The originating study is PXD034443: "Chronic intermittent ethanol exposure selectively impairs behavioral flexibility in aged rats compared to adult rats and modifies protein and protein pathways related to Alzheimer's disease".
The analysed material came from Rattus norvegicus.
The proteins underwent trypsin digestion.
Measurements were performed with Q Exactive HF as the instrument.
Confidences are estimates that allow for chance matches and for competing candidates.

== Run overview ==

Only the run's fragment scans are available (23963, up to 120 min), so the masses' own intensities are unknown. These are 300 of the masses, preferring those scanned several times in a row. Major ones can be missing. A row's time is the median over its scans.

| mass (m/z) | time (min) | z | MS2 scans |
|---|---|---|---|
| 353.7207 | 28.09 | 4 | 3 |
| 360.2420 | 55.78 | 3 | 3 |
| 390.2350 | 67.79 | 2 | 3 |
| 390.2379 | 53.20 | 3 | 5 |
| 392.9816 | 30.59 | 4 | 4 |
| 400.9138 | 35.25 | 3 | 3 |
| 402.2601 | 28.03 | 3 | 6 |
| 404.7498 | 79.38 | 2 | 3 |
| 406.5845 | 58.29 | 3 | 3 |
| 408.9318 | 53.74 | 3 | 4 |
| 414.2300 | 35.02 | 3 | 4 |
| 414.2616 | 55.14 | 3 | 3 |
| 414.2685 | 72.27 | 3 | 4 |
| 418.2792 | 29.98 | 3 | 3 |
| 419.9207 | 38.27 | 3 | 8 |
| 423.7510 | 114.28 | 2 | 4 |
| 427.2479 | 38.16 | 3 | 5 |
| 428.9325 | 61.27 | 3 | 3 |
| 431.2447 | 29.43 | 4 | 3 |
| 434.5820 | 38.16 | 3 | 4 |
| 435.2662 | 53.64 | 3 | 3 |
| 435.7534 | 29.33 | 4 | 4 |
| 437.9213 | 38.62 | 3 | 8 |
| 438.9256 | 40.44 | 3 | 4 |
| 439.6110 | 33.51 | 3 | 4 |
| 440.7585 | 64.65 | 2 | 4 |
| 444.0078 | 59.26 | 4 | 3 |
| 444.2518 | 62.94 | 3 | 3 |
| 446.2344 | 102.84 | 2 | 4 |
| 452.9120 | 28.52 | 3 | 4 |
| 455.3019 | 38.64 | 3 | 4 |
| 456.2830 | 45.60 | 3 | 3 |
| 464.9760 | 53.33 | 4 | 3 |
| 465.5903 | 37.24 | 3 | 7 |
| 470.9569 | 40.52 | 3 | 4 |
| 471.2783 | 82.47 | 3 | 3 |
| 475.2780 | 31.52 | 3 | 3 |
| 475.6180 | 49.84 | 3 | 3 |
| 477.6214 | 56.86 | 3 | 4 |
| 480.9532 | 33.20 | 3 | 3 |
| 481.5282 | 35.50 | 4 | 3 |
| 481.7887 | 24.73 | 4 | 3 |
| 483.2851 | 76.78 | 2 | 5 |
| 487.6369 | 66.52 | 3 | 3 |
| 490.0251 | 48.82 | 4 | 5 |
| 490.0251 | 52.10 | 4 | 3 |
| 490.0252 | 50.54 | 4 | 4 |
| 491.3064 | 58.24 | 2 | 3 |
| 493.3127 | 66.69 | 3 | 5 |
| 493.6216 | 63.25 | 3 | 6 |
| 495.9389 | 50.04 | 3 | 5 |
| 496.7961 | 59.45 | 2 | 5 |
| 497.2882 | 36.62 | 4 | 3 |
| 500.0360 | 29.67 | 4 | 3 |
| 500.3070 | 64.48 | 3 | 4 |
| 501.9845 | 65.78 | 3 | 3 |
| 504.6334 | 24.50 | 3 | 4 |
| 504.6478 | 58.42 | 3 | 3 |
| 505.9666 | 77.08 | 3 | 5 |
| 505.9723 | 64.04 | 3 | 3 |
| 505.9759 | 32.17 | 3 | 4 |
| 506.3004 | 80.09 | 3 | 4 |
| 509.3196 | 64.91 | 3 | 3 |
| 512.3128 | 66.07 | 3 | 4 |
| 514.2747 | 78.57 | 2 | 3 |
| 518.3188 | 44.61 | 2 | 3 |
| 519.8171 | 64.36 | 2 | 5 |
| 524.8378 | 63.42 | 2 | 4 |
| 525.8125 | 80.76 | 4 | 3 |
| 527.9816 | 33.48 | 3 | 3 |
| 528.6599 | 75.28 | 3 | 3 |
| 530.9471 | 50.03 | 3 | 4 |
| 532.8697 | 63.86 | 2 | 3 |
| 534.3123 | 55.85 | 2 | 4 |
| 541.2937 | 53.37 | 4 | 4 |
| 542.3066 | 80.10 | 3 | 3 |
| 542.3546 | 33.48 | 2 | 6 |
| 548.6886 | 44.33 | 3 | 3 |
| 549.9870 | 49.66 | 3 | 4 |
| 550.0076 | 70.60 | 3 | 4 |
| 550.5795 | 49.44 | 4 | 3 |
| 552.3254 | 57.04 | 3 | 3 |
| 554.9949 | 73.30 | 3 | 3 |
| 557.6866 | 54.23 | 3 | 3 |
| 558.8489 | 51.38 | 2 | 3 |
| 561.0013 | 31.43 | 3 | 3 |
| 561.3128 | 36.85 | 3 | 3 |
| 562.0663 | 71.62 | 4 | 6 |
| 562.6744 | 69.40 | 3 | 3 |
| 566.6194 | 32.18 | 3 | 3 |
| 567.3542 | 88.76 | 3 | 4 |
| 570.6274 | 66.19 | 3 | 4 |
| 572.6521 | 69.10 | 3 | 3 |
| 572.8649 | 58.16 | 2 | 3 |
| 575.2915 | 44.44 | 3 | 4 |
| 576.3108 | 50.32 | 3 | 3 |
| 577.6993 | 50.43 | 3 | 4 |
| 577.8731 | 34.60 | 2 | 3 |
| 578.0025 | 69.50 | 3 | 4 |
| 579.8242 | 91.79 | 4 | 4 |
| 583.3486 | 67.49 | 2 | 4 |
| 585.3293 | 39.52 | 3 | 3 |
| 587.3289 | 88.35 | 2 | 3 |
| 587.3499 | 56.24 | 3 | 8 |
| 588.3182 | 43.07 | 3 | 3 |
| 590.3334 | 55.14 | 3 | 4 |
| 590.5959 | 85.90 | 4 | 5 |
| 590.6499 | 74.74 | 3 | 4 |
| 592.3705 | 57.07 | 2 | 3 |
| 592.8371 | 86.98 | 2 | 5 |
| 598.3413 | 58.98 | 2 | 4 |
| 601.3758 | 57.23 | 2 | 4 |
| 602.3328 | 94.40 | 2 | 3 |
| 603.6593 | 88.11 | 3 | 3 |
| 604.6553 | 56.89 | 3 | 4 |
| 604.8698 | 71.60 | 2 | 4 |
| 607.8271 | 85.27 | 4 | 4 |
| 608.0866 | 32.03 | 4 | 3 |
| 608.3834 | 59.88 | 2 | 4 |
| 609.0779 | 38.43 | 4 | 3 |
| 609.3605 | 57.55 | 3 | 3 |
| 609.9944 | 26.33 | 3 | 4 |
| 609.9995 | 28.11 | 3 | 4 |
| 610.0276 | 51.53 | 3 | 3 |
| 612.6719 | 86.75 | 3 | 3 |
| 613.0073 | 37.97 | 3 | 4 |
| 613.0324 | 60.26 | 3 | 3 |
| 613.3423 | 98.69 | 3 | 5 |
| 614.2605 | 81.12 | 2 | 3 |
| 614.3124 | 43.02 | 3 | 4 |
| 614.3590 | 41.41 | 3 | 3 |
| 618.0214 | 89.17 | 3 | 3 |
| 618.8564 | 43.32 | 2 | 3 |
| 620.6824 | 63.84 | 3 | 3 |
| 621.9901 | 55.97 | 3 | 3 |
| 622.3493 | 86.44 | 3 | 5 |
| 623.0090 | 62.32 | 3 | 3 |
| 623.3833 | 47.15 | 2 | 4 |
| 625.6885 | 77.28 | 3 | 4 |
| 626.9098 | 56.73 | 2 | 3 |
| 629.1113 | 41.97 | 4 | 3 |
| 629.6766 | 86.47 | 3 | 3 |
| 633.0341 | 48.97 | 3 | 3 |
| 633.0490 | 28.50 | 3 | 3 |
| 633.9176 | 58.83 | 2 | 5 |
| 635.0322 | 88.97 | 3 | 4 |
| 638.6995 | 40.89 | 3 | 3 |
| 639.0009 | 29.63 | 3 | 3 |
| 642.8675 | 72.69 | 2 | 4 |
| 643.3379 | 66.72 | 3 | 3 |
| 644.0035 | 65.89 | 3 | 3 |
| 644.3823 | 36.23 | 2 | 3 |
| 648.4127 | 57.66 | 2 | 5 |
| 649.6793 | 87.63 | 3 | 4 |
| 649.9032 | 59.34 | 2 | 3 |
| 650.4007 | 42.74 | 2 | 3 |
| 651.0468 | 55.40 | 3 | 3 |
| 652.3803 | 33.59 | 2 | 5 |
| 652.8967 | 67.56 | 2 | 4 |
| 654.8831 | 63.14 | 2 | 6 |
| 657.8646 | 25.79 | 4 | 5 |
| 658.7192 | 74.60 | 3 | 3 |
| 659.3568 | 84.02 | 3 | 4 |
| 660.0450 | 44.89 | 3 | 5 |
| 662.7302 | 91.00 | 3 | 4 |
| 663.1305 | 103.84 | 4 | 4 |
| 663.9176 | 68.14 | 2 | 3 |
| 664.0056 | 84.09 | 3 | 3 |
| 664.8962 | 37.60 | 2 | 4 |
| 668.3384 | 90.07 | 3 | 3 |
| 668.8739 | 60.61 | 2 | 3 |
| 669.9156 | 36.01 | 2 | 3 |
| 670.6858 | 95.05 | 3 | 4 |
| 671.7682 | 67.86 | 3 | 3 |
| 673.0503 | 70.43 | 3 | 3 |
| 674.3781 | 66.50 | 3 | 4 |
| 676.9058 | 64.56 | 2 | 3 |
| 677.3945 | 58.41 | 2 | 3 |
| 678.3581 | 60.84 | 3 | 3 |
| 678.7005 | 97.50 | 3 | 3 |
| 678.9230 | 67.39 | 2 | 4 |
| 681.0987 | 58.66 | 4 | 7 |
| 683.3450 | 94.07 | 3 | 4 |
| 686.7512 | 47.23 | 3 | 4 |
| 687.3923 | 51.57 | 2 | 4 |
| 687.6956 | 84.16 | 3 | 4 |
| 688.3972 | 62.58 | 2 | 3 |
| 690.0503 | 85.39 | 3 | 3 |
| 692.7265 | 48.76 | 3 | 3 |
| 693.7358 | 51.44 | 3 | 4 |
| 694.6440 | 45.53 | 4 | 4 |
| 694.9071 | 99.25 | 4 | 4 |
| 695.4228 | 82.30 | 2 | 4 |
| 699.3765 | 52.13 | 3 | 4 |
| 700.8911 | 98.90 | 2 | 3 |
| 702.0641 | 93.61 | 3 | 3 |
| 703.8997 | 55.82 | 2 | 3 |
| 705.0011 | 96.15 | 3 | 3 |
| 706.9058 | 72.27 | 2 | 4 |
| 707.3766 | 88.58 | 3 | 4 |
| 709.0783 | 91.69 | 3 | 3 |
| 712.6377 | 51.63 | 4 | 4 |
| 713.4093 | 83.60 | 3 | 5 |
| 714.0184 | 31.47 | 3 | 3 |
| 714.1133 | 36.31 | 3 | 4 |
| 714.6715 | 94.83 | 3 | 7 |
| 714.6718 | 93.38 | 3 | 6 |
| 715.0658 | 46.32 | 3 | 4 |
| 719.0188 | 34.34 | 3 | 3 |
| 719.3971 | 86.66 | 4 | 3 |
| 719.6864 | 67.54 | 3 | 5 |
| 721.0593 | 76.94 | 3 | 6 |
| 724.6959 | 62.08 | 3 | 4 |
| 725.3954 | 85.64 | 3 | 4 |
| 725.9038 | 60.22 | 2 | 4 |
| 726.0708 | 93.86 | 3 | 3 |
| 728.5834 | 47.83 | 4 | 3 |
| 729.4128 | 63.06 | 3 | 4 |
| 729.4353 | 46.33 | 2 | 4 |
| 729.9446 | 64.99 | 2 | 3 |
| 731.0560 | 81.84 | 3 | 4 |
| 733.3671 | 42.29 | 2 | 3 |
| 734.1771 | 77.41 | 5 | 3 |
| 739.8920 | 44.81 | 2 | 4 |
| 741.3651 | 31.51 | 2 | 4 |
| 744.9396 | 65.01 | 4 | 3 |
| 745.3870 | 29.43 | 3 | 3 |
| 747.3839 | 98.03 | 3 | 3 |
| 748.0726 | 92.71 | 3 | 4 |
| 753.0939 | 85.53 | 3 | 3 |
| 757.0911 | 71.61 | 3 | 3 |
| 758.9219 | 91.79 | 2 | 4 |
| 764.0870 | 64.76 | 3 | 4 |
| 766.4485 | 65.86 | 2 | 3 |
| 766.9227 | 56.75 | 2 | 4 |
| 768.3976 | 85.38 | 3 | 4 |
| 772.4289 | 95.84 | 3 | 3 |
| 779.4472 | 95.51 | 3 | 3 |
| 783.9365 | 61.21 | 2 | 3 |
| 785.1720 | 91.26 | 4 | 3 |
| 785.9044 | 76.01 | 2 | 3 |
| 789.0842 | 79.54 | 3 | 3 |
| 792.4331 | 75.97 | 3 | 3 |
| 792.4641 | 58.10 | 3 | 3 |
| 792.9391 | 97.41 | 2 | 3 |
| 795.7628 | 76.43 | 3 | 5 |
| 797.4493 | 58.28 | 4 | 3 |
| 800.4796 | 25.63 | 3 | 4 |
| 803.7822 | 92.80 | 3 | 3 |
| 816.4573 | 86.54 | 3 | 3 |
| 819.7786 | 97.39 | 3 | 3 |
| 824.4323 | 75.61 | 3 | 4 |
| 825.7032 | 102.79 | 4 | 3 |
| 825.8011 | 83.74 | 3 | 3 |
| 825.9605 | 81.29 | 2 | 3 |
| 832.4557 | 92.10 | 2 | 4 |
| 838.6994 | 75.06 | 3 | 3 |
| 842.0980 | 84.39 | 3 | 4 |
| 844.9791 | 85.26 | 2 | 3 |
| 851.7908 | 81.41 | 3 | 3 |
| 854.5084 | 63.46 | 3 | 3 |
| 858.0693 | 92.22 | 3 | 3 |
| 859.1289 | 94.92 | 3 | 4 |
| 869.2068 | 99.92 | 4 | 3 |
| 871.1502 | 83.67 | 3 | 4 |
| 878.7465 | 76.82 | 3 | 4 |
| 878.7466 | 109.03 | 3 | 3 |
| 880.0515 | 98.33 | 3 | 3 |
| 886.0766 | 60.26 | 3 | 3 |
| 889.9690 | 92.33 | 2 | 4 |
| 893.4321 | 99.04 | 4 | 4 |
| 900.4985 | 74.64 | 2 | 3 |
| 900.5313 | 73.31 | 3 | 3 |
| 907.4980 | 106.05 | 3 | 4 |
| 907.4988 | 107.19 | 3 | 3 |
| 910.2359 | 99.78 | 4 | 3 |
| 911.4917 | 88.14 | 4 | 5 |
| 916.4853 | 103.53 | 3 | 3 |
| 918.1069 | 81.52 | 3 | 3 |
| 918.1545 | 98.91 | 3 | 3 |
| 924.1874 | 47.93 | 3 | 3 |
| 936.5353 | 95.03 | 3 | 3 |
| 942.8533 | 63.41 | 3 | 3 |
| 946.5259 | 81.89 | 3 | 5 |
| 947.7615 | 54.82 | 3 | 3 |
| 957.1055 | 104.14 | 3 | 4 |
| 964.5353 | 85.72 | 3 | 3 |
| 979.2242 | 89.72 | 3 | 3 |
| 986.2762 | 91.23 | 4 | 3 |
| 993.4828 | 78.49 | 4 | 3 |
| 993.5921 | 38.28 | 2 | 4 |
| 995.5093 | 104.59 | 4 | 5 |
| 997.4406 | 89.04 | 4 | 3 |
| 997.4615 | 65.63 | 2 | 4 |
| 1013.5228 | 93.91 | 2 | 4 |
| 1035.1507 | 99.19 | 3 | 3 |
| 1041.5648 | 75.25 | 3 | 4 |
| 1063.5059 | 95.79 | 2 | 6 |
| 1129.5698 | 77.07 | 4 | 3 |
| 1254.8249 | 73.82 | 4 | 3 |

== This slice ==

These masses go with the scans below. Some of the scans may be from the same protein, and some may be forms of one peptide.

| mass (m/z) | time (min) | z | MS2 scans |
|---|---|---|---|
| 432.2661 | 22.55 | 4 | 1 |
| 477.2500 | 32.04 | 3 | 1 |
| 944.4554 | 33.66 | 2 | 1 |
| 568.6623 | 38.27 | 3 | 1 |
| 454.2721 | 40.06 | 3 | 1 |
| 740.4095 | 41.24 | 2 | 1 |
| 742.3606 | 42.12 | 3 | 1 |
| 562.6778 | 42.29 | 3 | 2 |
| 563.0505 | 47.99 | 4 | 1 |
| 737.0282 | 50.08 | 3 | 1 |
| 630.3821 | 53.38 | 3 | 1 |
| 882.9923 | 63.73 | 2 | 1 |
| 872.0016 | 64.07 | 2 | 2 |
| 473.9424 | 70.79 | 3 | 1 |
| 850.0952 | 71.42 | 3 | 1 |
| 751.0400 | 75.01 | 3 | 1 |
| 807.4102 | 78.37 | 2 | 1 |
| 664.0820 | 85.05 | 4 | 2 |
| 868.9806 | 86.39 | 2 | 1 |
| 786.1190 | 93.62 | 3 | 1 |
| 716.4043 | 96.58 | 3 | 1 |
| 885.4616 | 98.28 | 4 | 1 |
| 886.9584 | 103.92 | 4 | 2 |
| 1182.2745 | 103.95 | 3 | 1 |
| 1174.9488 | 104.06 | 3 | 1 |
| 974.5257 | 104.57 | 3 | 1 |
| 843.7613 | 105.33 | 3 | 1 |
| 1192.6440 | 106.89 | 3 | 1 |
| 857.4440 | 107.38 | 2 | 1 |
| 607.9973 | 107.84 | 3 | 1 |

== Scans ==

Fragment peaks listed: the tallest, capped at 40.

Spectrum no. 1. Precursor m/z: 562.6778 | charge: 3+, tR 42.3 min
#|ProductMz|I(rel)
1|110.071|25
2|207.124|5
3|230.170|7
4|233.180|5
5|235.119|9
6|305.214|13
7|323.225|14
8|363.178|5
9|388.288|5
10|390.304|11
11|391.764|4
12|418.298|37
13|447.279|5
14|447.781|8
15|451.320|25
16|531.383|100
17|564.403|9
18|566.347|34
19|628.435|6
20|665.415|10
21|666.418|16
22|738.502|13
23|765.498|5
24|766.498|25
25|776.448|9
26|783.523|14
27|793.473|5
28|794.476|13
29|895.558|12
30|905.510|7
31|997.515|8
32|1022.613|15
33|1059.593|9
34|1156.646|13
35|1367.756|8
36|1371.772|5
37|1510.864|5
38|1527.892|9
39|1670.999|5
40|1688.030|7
Rank 1: [+304.2071]-ILPHQQVDK[+304.2071]
Estimated probability: 99%
Protein: Malignant T-cell-amplified sequence 1 (Mcts1, Q4G009)
Matched peaks: 110.07 imm. H | 207.12 PH-CO internal | 235.12 PH internal | 305.21 tag ion | 363.18 PHQ internal | 390.30 a1 | 418.30 b1 | 447.28 b5(2+) | 451.32 y1 | 531.38 b2 | 566.35 y2 | 628.44 b3 | 665.42 y3 | 765.50 b4 | 776.45 y4-NH3 | 793.47 y4

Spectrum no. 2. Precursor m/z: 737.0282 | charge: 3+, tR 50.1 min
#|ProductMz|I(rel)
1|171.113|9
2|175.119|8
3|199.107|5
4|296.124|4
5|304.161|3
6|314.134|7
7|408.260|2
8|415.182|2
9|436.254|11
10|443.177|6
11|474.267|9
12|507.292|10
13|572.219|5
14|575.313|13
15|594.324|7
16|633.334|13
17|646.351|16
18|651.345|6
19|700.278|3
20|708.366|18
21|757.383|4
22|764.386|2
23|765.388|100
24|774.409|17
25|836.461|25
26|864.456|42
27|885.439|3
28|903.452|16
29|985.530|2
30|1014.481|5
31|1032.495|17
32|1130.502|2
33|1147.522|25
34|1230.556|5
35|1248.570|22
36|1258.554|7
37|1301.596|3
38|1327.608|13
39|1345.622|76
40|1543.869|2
Rank 1: [+304.2071]-MASGGGVPTDEEQATGLER
Estimated probability: 99%
Protein: Cytochrome c oxidase subunit 5B, mitochondrial (Cox5b, P12075)
Matched peaks: 171.11 GL internal | 175.12 y1 | 199.11 PT internal | 296.12 PTD-H2O internal | 304.16 y2 | 314.13 PTD internal | 408.26 a1 | 436.25 b1 | 443.18 PTDE internal | 474.27 y4 | 507.29 b2 | 572.22 PTDEE internal | 575.31 y5 | 594.32 b3 | 633.33 b4-H2O | 646.35 y6 | 651.35 b4 | 700.28 PTDEEQ internal | 708.37 b5 | 757.38 y7-NH3 | 765.39 b6 | 774.41 y7 | 836.46 a7 | 864.46 b7 | 885.44 y8-H2O | 903.45 y8 | 1014.48 y9-H2O | 1032.50 y9 | 1130.50 y10-NH3 | 1147.52 y10 | 1230.56 y11-H2O | 1248.57 y11 | 1327.61 y12-H2O | 1345.62 y12

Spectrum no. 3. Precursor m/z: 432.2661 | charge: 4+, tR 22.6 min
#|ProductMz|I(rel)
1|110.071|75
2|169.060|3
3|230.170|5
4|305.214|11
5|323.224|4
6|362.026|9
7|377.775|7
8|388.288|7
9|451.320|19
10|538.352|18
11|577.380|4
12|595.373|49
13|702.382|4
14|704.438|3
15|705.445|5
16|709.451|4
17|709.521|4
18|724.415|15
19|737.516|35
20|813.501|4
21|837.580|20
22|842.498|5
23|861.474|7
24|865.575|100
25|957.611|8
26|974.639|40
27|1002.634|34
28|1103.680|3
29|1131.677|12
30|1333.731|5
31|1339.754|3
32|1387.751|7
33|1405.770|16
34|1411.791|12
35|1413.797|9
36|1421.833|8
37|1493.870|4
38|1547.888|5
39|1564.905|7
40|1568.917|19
Rank 1: [+304.2071]-K[+304.2071]QHEGSK[+304.2071]
Estimated probability: 99%
Protein: Serine--tRNA ligase, cytoplasmic (Sars1, Q6P799)
Matched peaks: 110.07 imm. H | 305.21 tag ion | 451.32 y1 | 538.35 y2 | 595.37 y3 | 709.52 a1 | 724.42 y4 | 737.52 b1 | 837.58 a2 | 861.47 y5 | 865.58 b2 | 974.64 a3 | 1002.63 b3 | 1103.68 a4 | 1131.68 b4

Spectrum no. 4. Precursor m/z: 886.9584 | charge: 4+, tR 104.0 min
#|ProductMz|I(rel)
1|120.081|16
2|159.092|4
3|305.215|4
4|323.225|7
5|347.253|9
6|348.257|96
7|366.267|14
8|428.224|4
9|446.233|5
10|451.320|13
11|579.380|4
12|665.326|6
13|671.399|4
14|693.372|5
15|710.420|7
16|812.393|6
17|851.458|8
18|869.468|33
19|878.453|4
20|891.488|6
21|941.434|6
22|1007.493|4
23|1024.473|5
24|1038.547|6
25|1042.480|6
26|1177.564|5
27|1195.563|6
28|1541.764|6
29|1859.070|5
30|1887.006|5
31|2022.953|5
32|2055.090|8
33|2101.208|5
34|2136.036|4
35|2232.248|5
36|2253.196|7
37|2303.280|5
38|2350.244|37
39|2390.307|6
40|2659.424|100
Rank 1: unassigned

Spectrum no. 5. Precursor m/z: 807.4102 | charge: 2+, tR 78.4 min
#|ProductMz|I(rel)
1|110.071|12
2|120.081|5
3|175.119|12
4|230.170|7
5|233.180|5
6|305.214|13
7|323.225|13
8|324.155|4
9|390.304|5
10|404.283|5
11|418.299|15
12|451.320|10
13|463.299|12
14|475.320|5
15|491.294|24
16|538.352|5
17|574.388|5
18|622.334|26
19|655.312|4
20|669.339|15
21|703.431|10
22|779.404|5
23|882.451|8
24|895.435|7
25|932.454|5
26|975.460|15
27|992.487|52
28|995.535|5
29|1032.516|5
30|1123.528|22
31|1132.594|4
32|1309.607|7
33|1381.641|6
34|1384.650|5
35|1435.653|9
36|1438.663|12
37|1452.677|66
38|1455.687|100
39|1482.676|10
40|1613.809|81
Rank 1: [+304.2071]-WMPPESIMYR
Estimated probability: 99%
Protein: BDNF/NT-3 growth factors receptor (Ntrk2, Q63604) (or a close relative)
Matched peaks: 175.12 y1 | 305.21 tag ion | 324.16 PPE internal | 463.30 a1 | 491.29 b1 | 622.33 b2 | 655.31 PPESIM internal | 669.34 y5 | 895.44 y7 | 975.46 y8-NH3 | 992.49 y8 | 1032.52 b6 | 1123.53 y9 | 1613.81 precursor

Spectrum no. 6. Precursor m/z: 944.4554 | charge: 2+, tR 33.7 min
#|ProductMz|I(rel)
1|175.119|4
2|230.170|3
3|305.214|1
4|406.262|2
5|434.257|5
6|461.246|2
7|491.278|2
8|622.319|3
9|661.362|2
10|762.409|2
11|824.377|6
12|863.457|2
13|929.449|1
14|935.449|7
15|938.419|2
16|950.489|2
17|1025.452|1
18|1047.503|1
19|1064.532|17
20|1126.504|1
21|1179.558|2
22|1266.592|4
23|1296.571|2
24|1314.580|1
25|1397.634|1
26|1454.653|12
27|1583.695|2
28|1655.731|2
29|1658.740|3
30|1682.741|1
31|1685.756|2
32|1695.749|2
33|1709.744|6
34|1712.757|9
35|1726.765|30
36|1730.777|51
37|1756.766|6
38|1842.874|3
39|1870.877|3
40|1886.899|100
Rank 1: [+304.2071]-EGMSN[+0.9840]NSTTSISQAR
Estimated probability: 99%
Protein: Guanine nucleotide-binding protein subunit gamma (Gng4, A0A8I6AF64)
Matched peaks: 175.12 y1 | 305.21 tag ion | 406.26 a1 | 434.26 b1 | 461.25 y4 | 491.28 b2 | 622.32 b3 | 661.36 y6 | 762.41 y7 | 824.38 b5 | 863.46 y8 | 935.45 precursor-H2O(2+) | 938.42 b6 | 950.49 y9 | 1025.45 b7 | 1047.50 y10-NH3 | 1064.53 y10 | 1126.50 b8 | 1179.56 y11 | 1266.59 y12 | 1296.57 b10-H2O | 1314.58 b10 | 1397.63 y13 | 1454.65 y14

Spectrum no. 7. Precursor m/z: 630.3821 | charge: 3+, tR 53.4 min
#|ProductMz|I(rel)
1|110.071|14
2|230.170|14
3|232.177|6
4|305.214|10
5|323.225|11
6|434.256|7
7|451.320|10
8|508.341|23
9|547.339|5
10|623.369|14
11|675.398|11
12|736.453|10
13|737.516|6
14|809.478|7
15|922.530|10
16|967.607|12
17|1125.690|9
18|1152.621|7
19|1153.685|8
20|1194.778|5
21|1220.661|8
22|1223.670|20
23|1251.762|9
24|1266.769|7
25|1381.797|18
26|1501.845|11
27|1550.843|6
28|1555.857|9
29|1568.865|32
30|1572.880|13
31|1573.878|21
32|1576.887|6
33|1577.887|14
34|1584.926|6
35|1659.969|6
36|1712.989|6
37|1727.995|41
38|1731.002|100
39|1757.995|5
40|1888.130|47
Rank 1: [+304.2071]-K[+304.2071]TEWLDGK[+304.2071]
Estimated probability: 99%
Protein: Peptidyl-prolyl cis-trans isomerase A (Ppia, P10111)
Matched peaks: 305.21 tag ion | 451.32 y1 | 508.34 y2 | 623.37 y3 | 736.45 y4 | 737.52 b1 | 922.53 y5 | 967.61 b3 | 1125.69 a4 | 1152.62 y7 | 1153.69 b4 | 1266.77 b5 | 1381.80 b6

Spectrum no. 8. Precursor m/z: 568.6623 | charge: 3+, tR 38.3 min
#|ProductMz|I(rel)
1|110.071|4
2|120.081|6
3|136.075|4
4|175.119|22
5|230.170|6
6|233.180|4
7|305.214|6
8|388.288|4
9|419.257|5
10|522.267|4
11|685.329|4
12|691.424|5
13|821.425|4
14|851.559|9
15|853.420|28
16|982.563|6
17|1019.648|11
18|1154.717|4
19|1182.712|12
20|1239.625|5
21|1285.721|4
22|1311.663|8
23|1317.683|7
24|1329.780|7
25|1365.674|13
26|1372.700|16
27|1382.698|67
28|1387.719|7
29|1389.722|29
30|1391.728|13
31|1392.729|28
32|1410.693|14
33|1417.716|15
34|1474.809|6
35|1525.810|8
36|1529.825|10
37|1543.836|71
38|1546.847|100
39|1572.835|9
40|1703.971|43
Rank 1: [+304.2071]-NK[+304.2071]PAYFAER
Estimated probability: 99%
Protein: Annexin A4 (Anxa4, P55260)
Matched peaks: 120.08 imm. F | 136.08 imm. Y | 175.12 y1 | 305.21 tag ion | 419.26 b1 | 522.27 y4 | 685.33 y5 | 851.56 b2 | 853.42 y7 | 1019.65 b4 | 1154.72 a5 | 1182.71 b5 | 1285.72 y8 | 1329.78 b6 | 1703.97 precursor

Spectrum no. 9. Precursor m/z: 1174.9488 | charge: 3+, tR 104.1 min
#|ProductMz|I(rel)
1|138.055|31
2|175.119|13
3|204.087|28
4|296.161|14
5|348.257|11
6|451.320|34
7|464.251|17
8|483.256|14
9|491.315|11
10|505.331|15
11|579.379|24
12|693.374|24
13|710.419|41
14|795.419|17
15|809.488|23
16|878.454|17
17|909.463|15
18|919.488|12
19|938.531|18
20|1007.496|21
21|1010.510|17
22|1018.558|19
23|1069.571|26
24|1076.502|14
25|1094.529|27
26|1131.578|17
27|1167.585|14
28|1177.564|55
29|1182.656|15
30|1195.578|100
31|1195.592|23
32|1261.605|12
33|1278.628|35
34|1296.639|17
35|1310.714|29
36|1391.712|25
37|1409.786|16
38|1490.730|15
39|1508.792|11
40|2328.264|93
Rank 1: [+304.2071]-SVSDGQESTPPTPAPTSGIVGALMEVMQK[+304.2071]
Estimated probability: 99%
Protein: Actin nucleation-promoting factor WASL (Wasl, O08816)
Matched peaks: 296.16 TPP internal | 451.32 y1 | 464.25 PPTPA internal | 491.32 b2 | 579.38 y2 | 693.37 b4 | 710.42 y3 | 809.49 y4 | 878.45 b6 | 938.53 y5 | 1007.50 b7 | 1069.57 y6 | 1094.53 b8 | 1167.59 a9 | 1177.56 b9-H2O | 1182.66 y7 | 1195.58 b9 | 1310.71 y9 | 1409.79 y10 | 1490.73 b12 | 2328.26 y20

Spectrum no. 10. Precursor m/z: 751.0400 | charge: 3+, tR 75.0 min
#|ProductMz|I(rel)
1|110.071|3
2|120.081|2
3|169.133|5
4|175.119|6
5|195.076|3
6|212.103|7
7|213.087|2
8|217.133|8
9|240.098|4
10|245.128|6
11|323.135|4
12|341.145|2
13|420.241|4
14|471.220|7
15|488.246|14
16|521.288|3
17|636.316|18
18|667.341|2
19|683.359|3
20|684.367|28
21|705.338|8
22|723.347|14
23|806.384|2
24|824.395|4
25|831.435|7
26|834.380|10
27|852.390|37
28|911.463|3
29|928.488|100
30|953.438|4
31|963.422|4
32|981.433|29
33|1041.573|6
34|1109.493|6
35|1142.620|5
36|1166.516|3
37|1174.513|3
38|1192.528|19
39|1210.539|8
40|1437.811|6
Rank 1: [+304.2071]-DTDSEEQTLPFPVPSER
Estimated probability: 99%
Protein: E3 ubiquitin-protein ligase TRIM9 (Trim9, A0A8I6AAA7)
Matched peaks: 120.08 imm. F | 175.12 y1 | 217.13 PF-CO internal | 245.13 PF internal | 420.24 b1 | 471.22 y4-NH3 | 488.25 y4 | 521.29 b2 | 636.32 b3 | 667.34 y6-NH3 | 684.37 y6 | 705.34 b4-H2O | 723.35 b4 | 824.40 a5 | 831.44 y7 | 834.38 b5-H2O | 852.39 b5 | 911.46 y8-NH3 | 928.49 y8 | 953.44 a6 | 963.42 b6-H2O | 981.43 b6 | 1041.57 y9 | 1109.49 b7 | 1142.62 y10 | 1192.53 b8-H2O | 1210.54 b8

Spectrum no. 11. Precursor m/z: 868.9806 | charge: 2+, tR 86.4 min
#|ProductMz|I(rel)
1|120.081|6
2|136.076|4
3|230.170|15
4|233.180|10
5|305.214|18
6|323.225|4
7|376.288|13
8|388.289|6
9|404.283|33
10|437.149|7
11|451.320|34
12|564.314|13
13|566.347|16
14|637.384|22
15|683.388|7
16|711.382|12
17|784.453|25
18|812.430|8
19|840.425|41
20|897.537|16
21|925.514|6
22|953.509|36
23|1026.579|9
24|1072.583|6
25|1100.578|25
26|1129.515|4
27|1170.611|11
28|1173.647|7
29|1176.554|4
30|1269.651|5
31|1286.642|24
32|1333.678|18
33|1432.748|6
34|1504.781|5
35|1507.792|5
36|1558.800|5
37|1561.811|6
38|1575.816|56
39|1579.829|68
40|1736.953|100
Rank 1: [+304.2071]-VC[+57.0215]FELFADK[+304.2071]
Estimated probability: 99%
Protein: Peptidyl-prolyl cis-trans isomerase A (Ppia, P10111)
Matched peaks: 120.08 imm. F | 305.21 tag ion | 376.29 a1 | 404.28 b1 | 437.15 C[+57.0215]FE internal | 451.32 y1 | 564.31 b2 | 566.35 y2 | 637.38 y3 | 683.39 a3 | 711.38 b3 | 784.45 y4 | 812.43 a4 | 840.43 b4 | 897.54 y5 | 925.51 a5 | 953.51 b5 | 1026.58 y6 | 1072.58 a6 | 1100.58 b6 | 1173.65 y7 | 1286.64 b8 | 1333.68 y8 | 1736.95 precursor

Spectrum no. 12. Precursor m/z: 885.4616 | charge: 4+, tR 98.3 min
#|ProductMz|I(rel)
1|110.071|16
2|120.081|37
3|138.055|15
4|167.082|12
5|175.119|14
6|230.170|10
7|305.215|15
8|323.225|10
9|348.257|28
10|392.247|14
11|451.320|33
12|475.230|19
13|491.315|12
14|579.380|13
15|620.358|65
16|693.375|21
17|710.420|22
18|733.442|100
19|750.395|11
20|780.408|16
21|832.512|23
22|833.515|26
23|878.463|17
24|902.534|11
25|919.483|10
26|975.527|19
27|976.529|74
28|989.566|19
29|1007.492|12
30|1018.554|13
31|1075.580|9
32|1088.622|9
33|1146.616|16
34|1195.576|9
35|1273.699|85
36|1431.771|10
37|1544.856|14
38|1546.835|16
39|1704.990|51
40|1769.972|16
Compared with scan 9, the neutral mass is about 15.99 Da heavier. Recurring here: that scan's b2, b4, b7, b9, y1, y2 and y3.
Rank 1: [+304.2071]-SVSDGQESTPPTPAPTSGIVGALM[+15.9949]EVMQK[+304.2071]
Estimated probability: 90%
Protein: Actin nucleation-promoting factor WASL (Wasl, O08816)
Matched peaks: 305.22 tag ion | 392.25 b1 | 451.32 y1 | 491.32 b2 | 579.38 y2 | 693.38 b4 | 710.42 y3 | 750.40 b5 | 976.53 y16(2+) | 1007.49 b7 | 1075.58 y18(2+) | 1195.58 b9

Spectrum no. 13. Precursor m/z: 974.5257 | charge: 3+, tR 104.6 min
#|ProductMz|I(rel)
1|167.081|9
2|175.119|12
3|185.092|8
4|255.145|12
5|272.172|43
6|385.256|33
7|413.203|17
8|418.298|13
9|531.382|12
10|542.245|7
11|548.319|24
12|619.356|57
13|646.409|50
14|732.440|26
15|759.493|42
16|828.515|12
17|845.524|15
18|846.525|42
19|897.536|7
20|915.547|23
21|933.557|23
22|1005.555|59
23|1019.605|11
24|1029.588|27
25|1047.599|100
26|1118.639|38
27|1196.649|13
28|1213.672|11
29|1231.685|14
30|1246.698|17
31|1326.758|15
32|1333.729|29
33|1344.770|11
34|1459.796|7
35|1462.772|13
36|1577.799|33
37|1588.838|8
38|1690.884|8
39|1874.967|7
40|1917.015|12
Rank 1: [+304.2071]-LLDLSSNPSIDESQLC[+57.0215]LIAYLPR
Estimated probability: 99%
Protein: Tubulin-specific chaperone E (Tbce, Q5FVQ9)
Matched peaks: 167.08 PS-H2O internal | 175.12 y1 | 185.09 PS internal | 255.15 y2-NH3 | 272.17 y2 | 385.26 y3 | 413.20 PSID internal | 418.30 b1 | 531.38 b2 | 542.25 PSIDE internal | 548.32 y4 | 619.36 y5 | 646.41 b3 | 732.44 y6 | 759.49 b4 | 828.52 b5-H2O | 845.52 y7 | 846.53 b5 | 915.55 b6-H2O | 933.56 b6 | 1005.56 y8 | 1019.61 a7 | 1029.59 b7-H2O | 1047.60 b7 | 1118.64 y9 | 1213.67 b9-H2O | 1231.69 b9 | 1246.70 y10 | 1326.76 b10-H2O | 1333.73 y11 | 1344.77 b10 | 1459.80 b11 | 1462.77 y12 | 1577.80 y13 | 1588.84 b12 | 1690.88 y14 | 1874.97 y16 | 1917.02 b15

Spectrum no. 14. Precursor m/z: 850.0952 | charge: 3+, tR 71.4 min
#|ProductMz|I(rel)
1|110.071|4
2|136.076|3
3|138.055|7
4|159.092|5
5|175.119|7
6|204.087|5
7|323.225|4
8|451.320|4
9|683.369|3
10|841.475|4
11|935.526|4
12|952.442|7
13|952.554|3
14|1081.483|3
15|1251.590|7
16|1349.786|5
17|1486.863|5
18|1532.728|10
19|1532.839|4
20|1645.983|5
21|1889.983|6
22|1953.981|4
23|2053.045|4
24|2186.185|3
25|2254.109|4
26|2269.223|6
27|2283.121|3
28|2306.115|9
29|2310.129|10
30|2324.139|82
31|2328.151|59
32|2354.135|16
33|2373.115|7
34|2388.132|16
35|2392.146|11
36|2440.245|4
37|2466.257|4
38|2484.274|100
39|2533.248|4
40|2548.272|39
Rank 1: [+304.2071]-SYQLRPGTM[+15.9949]IEWGNYWAR
Estimated probability: 90%
Protein: Glioblastoma amplified sequence (Nipsnap2, Q5RK08)
Matched peaks: 136.08 imm. Y | 159.09 imm. W | 175.12 y1 | 683.37 b3 | 935.53 b5-NH3 | 952.44 y7 | 952.55 b5 | 1081.48 y8 | 1532.73 y13-CH4SO | 1532.84 b11-CH4SO | 1889.98 b14-CH4SO | 1953.98 b14 | 2053.05 b15-CH4SO | 2548.27 precursor

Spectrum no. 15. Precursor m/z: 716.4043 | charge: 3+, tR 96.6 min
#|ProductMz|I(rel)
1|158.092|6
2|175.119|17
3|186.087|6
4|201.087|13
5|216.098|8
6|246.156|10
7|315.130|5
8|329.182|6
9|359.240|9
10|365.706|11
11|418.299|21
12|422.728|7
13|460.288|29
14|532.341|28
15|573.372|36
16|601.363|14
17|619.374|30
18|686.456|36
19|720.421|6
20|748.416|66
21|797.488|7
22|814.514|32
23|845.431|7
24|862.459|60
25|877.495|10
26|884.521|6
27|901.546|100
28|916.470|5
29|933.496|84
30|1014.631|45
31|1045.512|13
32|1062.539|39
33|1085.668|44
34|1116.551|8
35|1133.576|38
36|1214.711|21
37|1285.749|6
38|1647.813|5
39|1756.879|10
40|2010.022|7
Rank 1: [+304.2071]-INSENAEALSQLLTLAR
Estimated probability: 99%
Protein: E3 ubiquitin-protein ligase (Ubr1, D5MTG9)
Matched peaks: 158.09 y1-NH3 | 175.12 y1 | 186.09 NA internal | 201.09 AE internal | 216.10 SQ internal | 246.16 y2 | 315.13 ENA internal | 329.18 LSQ internal | 359.24 y3 | 418.30 b1 | 460.29 y4 | 532.34 b2 | 573.37 y5 | 601.36 b3-H2O | 619.37 b3 | 686.46 y6 | 720.42 a4 | 748.42 b4 | 797.49 y7-NH3 | 814.51 y7 | 845.43 b5-NH3 | 862.46 b5 | 884.52 y8-NH3 | 901.55 y8 | 916.47 b6-NH3 | 933.50 b6 | 1014.63 y9 | 1045.51 b7-NH3 | 1062.54 b7 | 1085.67 y10 | 1116.55 b8-NH3 | 1133.58 b8 | 1214.71 y11 | 1285.75 y12

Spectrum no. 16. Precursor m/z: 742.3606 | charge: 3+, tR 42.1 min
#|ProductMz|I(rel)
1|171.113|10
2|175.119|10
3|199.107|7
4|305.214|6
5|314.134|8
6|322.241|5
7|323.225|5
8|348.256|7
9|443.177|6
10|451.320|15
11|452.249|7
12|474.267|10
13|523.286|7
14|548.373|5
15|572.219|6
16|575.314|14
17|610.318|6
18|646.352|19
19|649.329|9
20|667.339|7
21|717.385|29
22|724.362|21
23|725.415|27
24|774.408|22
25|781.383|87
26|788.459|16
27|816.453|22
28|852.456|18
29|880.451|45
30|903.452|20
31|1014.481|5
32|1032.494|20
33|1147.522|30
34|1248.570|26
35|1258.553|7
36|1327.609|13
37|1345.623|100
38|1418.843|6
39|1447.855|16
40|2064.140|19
Against scan 2, the neutral mass is about 16.00 Da heavier. Recurring here: scan 2's y5, y6, y7, y8, y9, y10, y11 and y12. Shifted by that mass: that scan's b1 to 452.25, b2 to 523.29, b3 to 610.32, b4 to 667.34, b5 to 724.36.
Rank 1: [+304.2071]-M[+15.9949]ASGGGVPTDEEQATGLER
Estimated probability: 99%
Protein: Cytochrome c oxidase subunit 5B, mitochondrial (Cox5b, P12075)
Matched peaks: 171.11 GL internal | 175.12 y1 | 199.11 PT internal | 305.21 tag ion | 314.13 PTD internal | 443.18 PTDE internal | 452.25 b1 | 474.27 y4 | 523.29 b2 | 572.22 PTDEE internal | 575.31 y5 | 610.32 b3 | 646.35 y6 | 649.33 b4-H2O | 667.34 b4 | 717.39 b6-CH4SO | 724.36 b5 | 774.41 y7 | 781.38 b6 | 816.45 b7-CH4SO | 852.46 a7 | 880.45 b7 | 903.45 y8 | 1014.48 y9-H2O | 1032.49 y9 | 1147.52 y10 | 1248.57 y11 | 1327.61 y12-H2O | 1345.62 y12

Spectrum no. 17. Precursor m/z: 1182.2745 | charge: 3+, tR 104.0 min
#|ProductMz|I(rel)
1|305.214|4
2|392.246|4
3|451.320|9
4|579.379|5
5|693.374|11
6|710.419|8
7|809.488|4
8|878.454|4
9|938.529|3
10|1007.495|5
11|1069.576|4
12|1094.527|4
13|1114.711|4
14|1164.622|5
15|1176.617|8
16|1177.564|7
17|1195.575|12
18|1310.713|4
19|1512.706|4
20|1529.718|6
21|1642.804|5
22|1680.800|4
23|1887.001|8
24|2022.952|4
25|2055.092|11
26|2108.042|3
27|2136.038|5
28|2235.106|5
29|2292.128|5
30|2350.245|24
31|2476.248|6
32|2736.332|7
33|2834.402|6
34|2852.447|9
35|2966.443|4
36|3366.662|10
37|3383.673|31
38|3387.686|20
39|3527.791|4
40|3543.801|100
Rank 1: unassigned

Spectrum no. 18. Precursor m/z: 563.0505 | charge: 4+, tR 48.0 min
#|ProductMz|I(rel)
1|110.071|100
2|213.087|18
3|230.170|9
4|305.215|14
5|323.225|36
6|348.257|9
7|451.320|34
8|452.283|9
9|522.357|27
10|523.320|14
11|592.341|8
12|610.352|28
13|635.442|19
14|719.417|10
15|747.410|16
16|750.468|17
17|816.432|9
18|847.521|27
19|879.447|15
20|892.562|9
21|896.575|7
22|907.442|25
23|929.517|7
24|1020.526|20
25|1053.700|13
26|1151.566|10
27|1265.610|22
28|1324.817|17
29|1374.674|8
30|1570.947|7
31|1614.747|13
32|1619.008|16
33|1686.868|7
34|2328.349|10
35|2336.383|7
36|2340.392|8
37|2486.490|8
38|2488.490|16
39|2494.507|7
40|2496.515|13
Rank 1: [+304.2071]-FASHC[+57.0215]LMNHPDLAK[+304.2071]
Estimated probability: 99%
Protein: Sister chromatid cohesion protein PDS5 homolog B (Pds5b, Q6TRW4) (or a close relative)
Matched peaks: 110.07 imm. H | 213.09 PD internal | 305.22 tag ion | 451.32 y1 | 452.28 b1 | 522.36 y2 | 523.32 b2 | 592.34 b3-H2O | 610.35 b3 | 635.44 y3 | 719.42 a4 | 747.41 b4 | 750.47 y4 | 847.52 y5 | 879.45 a5 | 907.44 b5 | 1020.53 b6 | 1151.57 b7 | 1265.61 b8 | 1614.75 b11

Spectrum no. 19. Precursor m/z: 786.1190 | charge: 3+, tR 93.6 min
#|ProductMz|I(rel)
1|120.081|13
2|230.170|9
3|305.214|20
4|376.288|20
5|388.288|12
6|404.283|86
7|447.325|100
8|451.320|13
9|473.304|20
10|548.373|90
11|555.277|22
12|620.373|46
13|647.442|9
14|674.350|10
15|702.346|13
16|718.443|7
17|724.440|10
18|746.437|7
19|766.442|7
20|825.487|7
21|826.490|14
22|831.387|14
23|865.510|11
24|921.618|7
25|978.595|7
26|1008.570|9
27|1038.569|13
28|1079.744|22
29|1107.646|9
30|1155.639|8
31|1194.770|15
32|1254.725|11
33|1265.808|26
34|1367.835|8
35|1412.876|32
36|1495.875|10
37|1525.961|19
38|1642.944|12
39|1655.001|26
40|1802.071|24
Rank 1: [+304.2071]-VC[+47.9847]FELFADK[+304.2071]VPK[+304.2071]
Estimated probability: 90%
Protein: Peptidyl-prolyl cis-trans isomerase A (Ppia, P10111)
Matched peaks: 120.08 imm. F | 305.21 tag ion | 376.29 a1 | 404.28 b1 | 451.32 y1 | 548.37 y2 | 555.28 b2 | 647.44 y3 | 674.35 a3 | 702.35 b3 | 718.44 ADK[+304.2071]V internal | 766.44 FADK[+304.2071] internal | 831.39 b4 | 1079.74 y4 | 1194.77 y5 | 1265.81 y6 | 1412.88 y7 | 1525.96 y8 | 1655.00 y9 | 1802.07 y10

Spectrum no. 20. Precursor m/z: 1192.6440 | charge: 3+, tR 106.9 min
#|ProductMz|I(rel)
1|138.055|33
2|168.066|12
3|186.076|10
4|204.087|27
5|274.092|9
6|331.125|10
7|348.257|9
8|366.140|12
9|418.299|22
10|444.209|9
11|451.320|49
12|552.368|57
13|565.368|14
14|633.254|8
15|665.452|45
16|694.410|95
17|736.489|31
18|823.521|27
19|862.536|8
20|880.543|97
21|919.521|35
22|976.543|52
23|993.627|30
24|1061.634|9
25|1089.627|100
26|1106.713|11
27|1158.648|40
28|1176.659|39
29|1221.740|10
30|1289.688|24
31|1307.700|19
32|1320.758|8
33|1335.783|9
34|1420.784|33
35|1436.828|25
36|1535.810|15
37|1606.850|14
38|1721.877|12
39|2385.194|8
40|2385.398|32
Rank 1: [+304.2071]-IFEPQGISMLDADASFITNDLLGSALTK[+304.2071]
Estimated probability: 99%
Protein: Inter-alpha-trypsin inhibitor heavy chain H3 (Itih3, Q63416)
Matched peaks: 331.13 TND internal | 418.30 b1 | 444.21 ITND internal | 451.32 y1 | 552.37 y2 | 565.37 b2 | 665.45 y3 | 694.41 b3 | 736.49 y4 | 823.52 y5 | 862.54 y6-H2O | 880.54 y6 | 919.52 b5 | 976.54 b6 | 993.63 y7 | 1061.63 a7 | 1089.63 b7 | 1106.71 y8 | 1158.65 b8-H2O | 1176.66 b8 | 1221.74 y9 | 1289.69 b9-H2O | 1307.70 b9 | 1335.78 y10 | 1420.78 b10 | 1436.83 y11 | 1535.81 b11 | 1606.85 b12 | 1721.88 b13

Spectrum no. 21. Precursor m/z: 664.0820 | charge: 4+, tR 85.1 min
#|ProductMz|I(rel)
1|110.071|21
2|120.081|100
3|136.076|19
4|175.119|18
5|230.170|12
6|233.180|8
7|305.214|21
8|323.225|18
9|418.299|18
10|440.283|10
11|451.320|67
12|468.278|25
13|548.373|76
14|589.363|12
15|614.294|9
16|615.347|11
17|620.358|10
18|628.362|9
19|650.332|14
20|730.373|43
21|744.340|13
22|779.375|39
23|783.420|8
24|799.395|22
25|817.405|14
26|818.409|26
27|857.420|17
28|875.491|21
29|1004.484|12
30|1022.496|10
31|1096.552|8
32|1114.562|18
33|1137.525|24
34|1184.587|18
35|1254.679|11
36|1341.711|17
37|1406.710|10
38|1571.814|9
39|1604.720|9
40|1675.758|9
Rank 1: not identified

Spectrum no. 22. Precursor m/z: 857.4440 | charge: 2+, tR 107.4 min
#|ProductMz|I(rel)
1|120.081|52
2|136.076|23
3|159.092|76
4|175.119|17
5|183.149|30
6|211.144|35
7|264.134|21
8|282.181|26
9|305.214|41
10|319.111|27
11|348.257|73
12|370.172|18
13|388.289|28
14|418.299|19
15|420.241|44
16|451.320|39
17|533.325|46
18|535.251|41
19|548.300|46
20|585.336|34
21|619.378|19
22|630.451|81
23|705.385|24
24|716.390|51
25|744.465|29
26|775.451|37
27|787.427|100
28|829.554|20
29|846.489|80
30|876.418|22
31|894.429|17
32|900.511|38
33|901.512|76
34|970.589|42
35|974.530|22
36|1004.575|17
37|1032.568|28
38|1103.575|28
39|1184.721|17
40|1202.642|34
Rank 1: [+304.2071]-LDLEAWFPGSGAF
Estimated probability: 99%
Protein: Serine--tRNA ligase, cytoplasmic (Sars1, Q6P799)
Matched peaks: 120.08 imm. F | 159.09 imm. W | 305.21 tag ion | 370.17 PGSGA internal | 418.30 b1 | 533.33 b2 | 535.25 y6 | 775.45 b4 | 846.49 b5 | 1004.58 a6 | 1032.57 b6

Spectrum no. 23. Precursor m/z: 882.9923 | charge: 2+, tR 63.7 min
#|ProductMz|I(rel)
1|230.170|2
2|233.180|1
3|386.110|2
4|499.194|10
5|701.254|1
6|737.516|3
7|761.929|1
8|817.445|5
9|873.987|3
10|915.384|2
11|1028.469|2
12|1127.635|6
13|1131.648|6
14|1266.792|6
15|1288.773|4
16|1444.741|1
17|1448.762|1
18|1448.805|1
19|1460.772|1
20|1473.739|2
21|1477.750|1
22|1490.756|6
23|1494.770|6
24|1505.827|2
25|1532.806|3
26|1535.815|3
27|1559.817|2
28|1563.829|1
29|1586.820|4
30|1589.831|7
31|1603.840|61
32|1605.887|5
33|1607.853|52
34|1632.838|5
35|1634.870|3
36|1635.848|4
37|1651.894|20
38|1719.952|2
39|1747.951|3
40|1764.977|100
Rank 1: [+304.2071]-K[+304.2071]ITISDC[+57.0215]GQL, carrying a sodium ion in place of a proton (+21.982 Da) at an undetermined site
Estimated probability: 40%
Protein: Peptidyl-prolyl cis-trans isomerase A (Ppia, P10111), if the peptide is right
Matched peaks: 701.25 y6 | 737.52 b1 | 817.45 b9(2+) | 873.99 precursor-H2O(2+) | 915.38 y8 | 1028.47 y9 | 1288.77 b6 | 1448.81 b7 | 1505.83 b8 | 1764.98 precursor

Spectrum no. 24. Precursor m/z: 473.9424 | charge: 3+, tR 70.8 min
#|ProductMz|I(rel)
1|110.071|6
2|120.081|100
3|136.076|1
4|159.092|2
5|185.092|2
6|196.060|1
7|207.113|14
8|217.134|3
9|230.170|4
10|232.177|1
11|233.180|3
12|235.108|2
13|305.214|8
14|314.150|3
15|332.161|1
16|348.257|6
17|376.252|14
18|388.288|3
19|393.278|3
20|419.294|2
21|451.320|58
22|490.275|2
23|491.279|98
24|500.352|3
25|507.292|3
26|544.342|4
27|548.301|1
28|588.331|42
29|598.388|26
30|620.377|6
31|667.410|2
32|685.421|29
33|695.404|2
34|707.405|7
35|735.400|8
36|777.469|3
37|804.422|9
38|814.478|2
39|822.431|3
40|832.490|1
Rank 1: [+304.2071]-ADPFSFK[+304.2071]
Estimated probability: 99%
Protein: mitogen-activated protein kinase kinase kinase (Map3k5, A0A8I6AEL0)
Matched peaks: 120.08 imm. F | 207.11 FS-CO internal | 235.11 FS internal | 305.21 tag ion | 314.15 PFS-H2O internal | 332.16 PFS internal | 348.26 a1 | 376.25 b1 | 451.32 y1 | 491.28 b2 | 588.33 b3 | 598.39 y2 | 667.41 y3-H2O | 685.42 y3 | 707.41 a4 | 735.40 b4 | 804.42 b5-H2O | 814.48 y4-H2O | 822.43 b5 | 832.49 y4

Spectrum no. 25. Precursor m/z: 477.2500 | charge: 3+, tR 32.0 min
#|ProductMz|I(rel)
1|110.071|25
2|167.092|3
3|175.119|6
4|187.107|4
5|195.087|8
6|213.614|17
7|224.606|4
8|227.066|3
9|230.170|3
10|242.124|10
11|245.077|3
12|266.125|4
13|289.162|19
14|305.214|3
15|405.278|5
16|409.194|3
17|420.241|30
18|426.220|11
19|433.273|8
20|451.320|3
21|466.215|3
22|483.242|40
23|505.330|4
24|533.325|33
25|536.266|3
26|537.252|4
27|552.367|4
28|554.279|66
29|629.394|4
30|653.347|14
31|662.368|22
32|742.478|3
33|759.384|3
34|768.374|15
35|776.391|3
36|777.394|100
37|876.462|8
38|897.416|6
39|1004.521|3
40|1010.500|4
Rank 1: [+304.2071]-DLEDVAGHGGR
Estimated probability: 99%
Protein: Cd99 protein (Cd99, B4F7A5)
Matched peaks: 110.07 imm. H | 167.09 GH-CO internal | 175.12 y1 | 195.09 GH internal | 213.61 y4(2+) | 227.07 ED-H2O internal | 242.12 y5(2+) | 245.08 ED internal | 266.13 AGH internal | 289.16 y3 | 305.21 tag ion | 409.19 y4-NH3 | 420.24 b1 | 426.22 y4 | 466.22 y5-NH3 | 483.24 y5 | 505.33 a2 | 533.33 b2 | 537.25 y6-NH3 | 554.28 y6 | 653.35 y7 | 662.37 b3 | 759.38 b4-H2O | 768.37 y8 | 777.39 b4 | 876.46 b5 | 897.42 y9 | 1004.52 b7 | 1010.50 y10

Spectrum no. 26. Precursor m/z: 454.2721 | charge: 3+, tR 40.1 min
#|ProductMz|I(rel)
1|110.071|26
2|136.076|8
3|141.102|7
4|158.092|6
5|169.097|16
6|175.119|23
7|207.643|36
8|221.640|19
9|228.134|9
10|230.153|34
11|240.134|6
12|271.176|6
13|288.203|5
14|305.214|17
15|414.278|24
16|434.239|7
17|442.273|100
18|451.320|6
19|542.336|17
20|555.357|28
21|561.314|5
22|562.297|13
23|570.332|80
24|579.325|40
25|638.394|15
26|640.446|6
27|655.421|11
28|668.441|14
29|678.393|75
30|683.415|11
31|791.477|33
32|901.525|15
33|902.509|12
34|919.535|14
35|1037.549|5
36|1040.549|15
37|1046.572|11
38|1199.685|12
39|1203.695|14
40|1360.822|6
Rank 1: [+304.2071]-HQIVQYLR
Estimated probability: 99%
Protein: Mitoguardin 2 (Miga2, A6JTY1)
Matched peaks: 110.07 imm. H | 136.08 imm. Y | 158.09 y1-NH3 | 175.12 y1 | 221.64 b1(2+) | 228.13 VQ internal | 271.18 y2-NH3 | 288.20 y2 | 305.21 tag ion | 414.28 a1 | 434.24 y3-NH3 | 442.27 b1 | 542.34 a2 | 561.31 y4-H2O | 562.30 y4-NH3 | 570.33 b2 | 579.33 y4 | 655.42 a3 | 678.39 y5 | 683.42 b3 | 791.48 y6 | 902.51 y7-NH3 | 919.54 y7

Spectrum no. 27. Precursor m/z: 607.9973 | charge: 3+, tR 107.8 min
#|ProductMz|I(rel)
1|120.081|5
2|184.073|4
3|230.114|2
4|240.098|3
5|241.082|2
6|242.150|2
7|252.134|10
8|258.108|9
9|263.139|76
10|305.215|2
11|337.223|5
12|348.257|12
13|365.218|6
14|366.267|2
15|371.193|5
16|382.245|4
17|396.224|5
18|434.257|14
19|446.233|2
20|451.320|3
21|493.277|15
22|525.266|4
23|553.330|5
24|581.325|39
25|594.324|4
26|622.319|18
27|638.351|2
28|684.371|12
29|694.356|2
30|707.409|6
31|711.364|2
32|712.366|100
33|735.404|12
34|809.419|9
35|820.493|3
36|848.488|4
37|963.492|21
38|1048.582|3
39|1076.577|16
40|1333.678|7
Rank 1: [+304.2071]-EFMPPGLQELIPF
Estimated probability: 99%
Protein: Serine--tRNA ligase, cytoplasmic (Sars1, Q6P799)
Matched peaks: 120.08 imm. F | 230.11 QE-CO internal | 240.10 QE-H2O internal | 242.15 LQ internal | 252.13 PPG internal | 258.11 QE internal | 263.14 y2 | 305.22 tag ion | 365.22 PPGL internal | 371.19 LQE internal | 396.22 PGLQ internal | 434.26 b1 | 493.28 PPGLQ internal | 525.27 PGLQE internal | 553.33 a2 | 581.33 b2 | 622.32 PPGLQE internal | 638.35 PGLQEL internal | 684.37 a3 | 694.36 b3-H2O | 712.37 b3 | 809.42 b4 | 963.49 b6 | 1048.58 a7 | 1076.58 b7 | 1333.68 b9

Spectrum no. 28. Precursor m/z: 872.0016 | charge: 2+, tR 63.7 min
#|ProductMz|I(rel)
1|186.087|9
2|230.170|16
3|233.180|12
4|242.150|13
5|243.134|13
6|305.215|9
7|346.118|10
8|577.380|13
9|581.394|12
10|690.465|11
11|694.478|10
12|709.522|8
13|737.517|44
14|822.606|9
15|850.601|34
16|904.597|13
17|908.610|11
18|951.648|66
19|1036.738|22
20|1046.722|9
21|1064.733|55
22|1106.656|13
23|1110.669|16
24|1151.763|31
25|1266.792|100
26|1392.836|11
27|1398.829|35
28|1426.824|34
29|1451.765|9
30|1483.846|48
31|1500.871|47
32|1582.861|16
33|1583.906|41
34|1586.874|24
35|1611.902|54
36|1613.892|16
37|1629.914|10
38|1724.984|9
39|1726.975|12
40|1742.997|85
Rank 1: [+304.2071]-K[+304.2071]ITISDC[+57.0215]GQL
Estimated probability: 99%
Protein: Peptidyl-prolyl cis-trans isomerase A (Ppia, P10111)
Matched peaks: 186.09 GQ internal | 242.15 y2-H2O | 243.13 y2-NH3 | 305.22 tag ion | 346.12 C[+57.0215]GQ internal | 709.52 a1 | 737.52 b1 | 822.61 a2 | 850.60 b2 | 951.65 b3 | 1036.74 a4 | 1046.72 b4-H2O | 1064.73 b4 | 1151.76 b5 | 1266.79 b6 | 1398.83 a7 | 1426.82 b7 | 1483.85 b8 | 1583.91 a9 | 1611.90 b9 | 1743.00 precursor

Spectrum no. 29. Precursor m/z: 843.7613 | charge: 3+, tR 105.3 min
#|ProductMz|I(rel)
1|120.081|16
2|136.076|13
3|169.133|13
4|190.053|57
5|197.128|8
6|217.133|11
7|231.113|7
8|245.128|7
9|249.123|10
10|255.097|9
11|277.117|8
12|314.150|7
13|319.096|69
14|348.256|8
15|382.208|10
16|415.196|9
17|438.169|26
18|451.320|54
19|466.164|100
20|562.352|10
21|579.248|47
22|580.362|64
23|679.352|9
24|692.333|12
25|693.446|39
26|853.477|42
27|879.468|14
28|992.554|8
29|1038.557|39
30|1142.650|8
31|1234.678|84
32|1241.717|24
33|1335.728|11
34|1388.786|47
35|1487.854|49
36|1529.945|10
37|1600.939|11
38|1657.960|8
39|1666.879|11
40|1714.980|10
Rank 1: [+42.0106]-M[+15.9949]EFLLGNPFSTPVGQC[+57.0215]LEK[+304.2071]
Estimated probability: 99%
Protein: Target of myb1 like 2 membrane trafficking protein (Tom1l2, A0A8I5ZP70)
Matched peaks: 120.08 imm. F | 169.13 PV-CO internal | 190.05 b1 | 197.13 PV internal | 217.13 PF-CO internal | 245.13 PF internal | 249.12 EF-CO internal | 255.10 b2-CH4SO | 277.12 EF internal | 319.10 b2 | 382.21 LGNP internal | 438.17 a3 | 451.32 y1 | 466.16 b3 | 562.35 y2-H2O | 579.25 b4 | 580.36 y2 | 692.33 b5 | 693.45 y3 | 853.48 y4 | 1038.56 y6 | 1234.68 y8 | 1335.73 y9 | 1666.88 y12

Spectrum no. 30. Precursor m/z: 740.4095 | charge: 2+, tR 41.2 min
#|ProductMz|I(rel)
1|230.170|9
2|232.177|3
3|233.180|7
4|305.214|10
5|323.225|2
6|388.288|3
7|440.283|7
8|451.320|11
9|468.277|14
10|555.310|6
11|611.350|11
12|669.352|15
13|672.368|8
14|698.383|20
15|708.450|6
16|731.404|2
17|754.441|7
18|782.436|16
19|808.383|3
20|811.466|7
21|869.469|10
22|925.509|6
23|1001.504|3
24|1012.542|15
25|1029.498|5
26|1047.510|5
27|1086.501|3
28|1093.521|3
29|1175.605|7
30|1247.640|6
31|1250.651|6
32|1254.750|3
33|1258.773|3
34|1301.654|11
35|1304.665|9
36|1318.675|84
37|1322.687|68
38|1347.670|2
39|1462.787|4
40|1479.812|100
Rank 1: [+304.2071]-YSNLSC[+57.0215]K[+304.2071]
Estimated probability: 99%
Protein: Palmitoyl thioesterase CPT1C (Cpt1c, F1LN46)
Matched peaks: 305.21 tag ion | 440.28 a1 | 451.32 y1 | 468.28 b1 | 555.31 b2 | 611.35 y2 | 669.35 b3 | 698.38 y3 | 731.40 precursor-H2O(2+) | 754.44 a4 | 782.44 b4 | 811.47 y4 | 869.47 b5 | 925.51 y5 | 1001.50 a6 | 1012.54 y6 | 1029.50 b6 | 1479.81 precursor

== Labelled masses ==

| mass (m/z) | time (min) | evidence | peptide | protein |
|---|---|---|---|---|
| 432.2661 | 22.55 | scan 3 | [+304.2071]-K[+304.2071]QHEGSK[+304.2071] | Sars1 |
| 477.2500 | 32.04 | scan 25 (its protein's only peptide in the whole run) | [+304.2071]-DLEDVAGHGGR | Cd99 (rests on one peptide) |
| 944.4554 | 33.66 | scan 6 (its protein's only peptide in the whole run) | [+304.2071]-EGMSN[+0.9840]NSTTSISQAR | Gng4 (rests on one peptide) |
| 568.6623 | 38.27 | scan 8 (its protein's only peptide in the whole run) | [+304.2071]-NK[+304.2071]PAYFAER | Anxa4 (rests on one peptide) |
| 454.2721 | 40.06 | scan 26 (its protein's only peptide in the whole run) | [+304.2071]-HQIVQYLR | Miga2 (rests on one peptide) |
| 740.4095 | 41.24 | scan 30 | [+304.2071]-YSNLSC[+57.0215]K[+304.2071] | Cpt1c |
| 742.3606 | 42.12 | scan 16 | [+304.2071]-M[+15.9949]ASGGGVPTDEEQATGLER | Cox5b |
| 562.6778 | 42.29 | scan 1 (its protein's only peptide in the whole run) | [+304.2071]-ILPHQQVDK[+304.2071] | Mcts1 (rests on one peptide) |
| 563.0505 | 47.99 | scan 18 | [+304.2071]-FASHC[+57.0215]LMNHPDLAK[+304.2071] | Pds5b (or a close relative) |
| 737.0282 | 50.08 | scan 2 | [+304.2071]-MASGGGVPTDEEQATGLER | Cox5b |
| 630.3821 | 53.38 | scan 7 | [+304.2071]-K[+304.2071]TEWLDGK[+304.2071] | Ppia |
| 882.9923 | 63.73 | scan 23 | [+304.2071]-K[+304.2071]ITISDC[+57.0215]GQL with a sodium ion in place of a proton (+21.982 Da); the site is not settled (only a guess) | Ppia, if the peptide is right |
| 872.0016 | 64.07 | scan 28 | [+304.2071]-K[+304.2071]ITISDC[+57.0215]GQL | Ppia |
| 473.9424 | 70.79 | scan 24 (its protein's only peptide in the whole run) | [+304.2071]-ADPFSFK[+304.2071] | Map3k5 (rests on one peptide) |
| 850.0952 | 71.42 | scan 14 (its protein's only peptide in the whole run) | [+304.2071]-SYQLRPGTM[+15.9949]IEWGNYWAR | Nipsnap2 (rests on one peptide) |
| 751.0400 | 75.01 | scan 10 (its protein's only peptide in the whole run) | [+304.2071]-DTDSEEQTLPFPVPSER | Trim9 (rests on one peptide) |
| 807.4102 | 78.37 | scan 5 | [+304.2071]-WMPPESIMYR | Ntrk2 (or a close relative) |
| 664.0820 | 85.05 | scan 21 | not assigned | - |
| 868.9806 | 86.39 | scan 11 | [+304.2071]-VC[+57.0215]FELFADK[+304.2071] | Ppia |
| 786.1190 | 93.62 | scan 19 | [+304.2071]-VC[+47.9847]FELFADK[+304.2071]VPK[+304.2071] | Ppia |
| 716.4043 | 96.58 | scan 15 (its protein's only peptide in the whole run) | [+304.2071]-INSENAEALSQLLTLAR | Ubr1 (rests on one peptide) |
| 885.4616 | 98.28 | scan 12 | [+304.2071]-SVSDGQESTPPTPAPTSGIVGALM[+15.9949]EVMQK[+304.2071] | Wasl |
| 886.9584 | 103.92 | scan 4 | not assigned | - |
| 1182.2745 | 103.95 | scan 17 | not assigned | - |
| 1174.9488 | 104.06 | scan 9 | [+304.2071]-SVSDGQESTPPTPAPTSGIVGALMEVMQK[+304.2071] | Wasl |
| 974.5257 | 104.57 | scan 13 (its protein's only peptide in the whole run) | [+304.2071]-LLDLSSNPSIDESQLC[+57.0215]LIAYLPR | Tbce (rests on one peptide) |
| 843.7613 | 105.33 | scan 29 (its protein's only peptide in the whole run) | [+42.0106]-M[+15.9949]EFLLGNPFSTPVGQC[+57.0215]LEK[+304.2071] | Tom1l2 (rests on one peptide) |
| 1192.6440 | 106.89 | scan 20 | [+304.2071]-IFEPQGISMLDADASFITNDLLGSALTK[+304.2071] | Itih3 |
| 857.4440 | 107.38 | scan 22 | [+304.2071]-LDLEAWFPGSGAF | Sars1 |
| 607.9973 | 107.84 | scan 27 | [+304.2071]-EFMPPGLQELIPF | Sars1 |

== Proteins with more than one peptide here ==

- Scans 3, 22 and 27: 3 peptides of Serine--tRNA ligase, cytoplasmic (Sars1, Q6P799). These scans cover residues 377-389, 458-470 and 486-492 of its 512 residues.
- Scans 7, 11, 19 and 28: 4 peptides of Peptidyl-prolyl cis-trans isomerase A (Ppia, P10111). These scans cover residues 20-31, 118-125 and 155-164 of its 164 residues. Scan 23 may belong here too.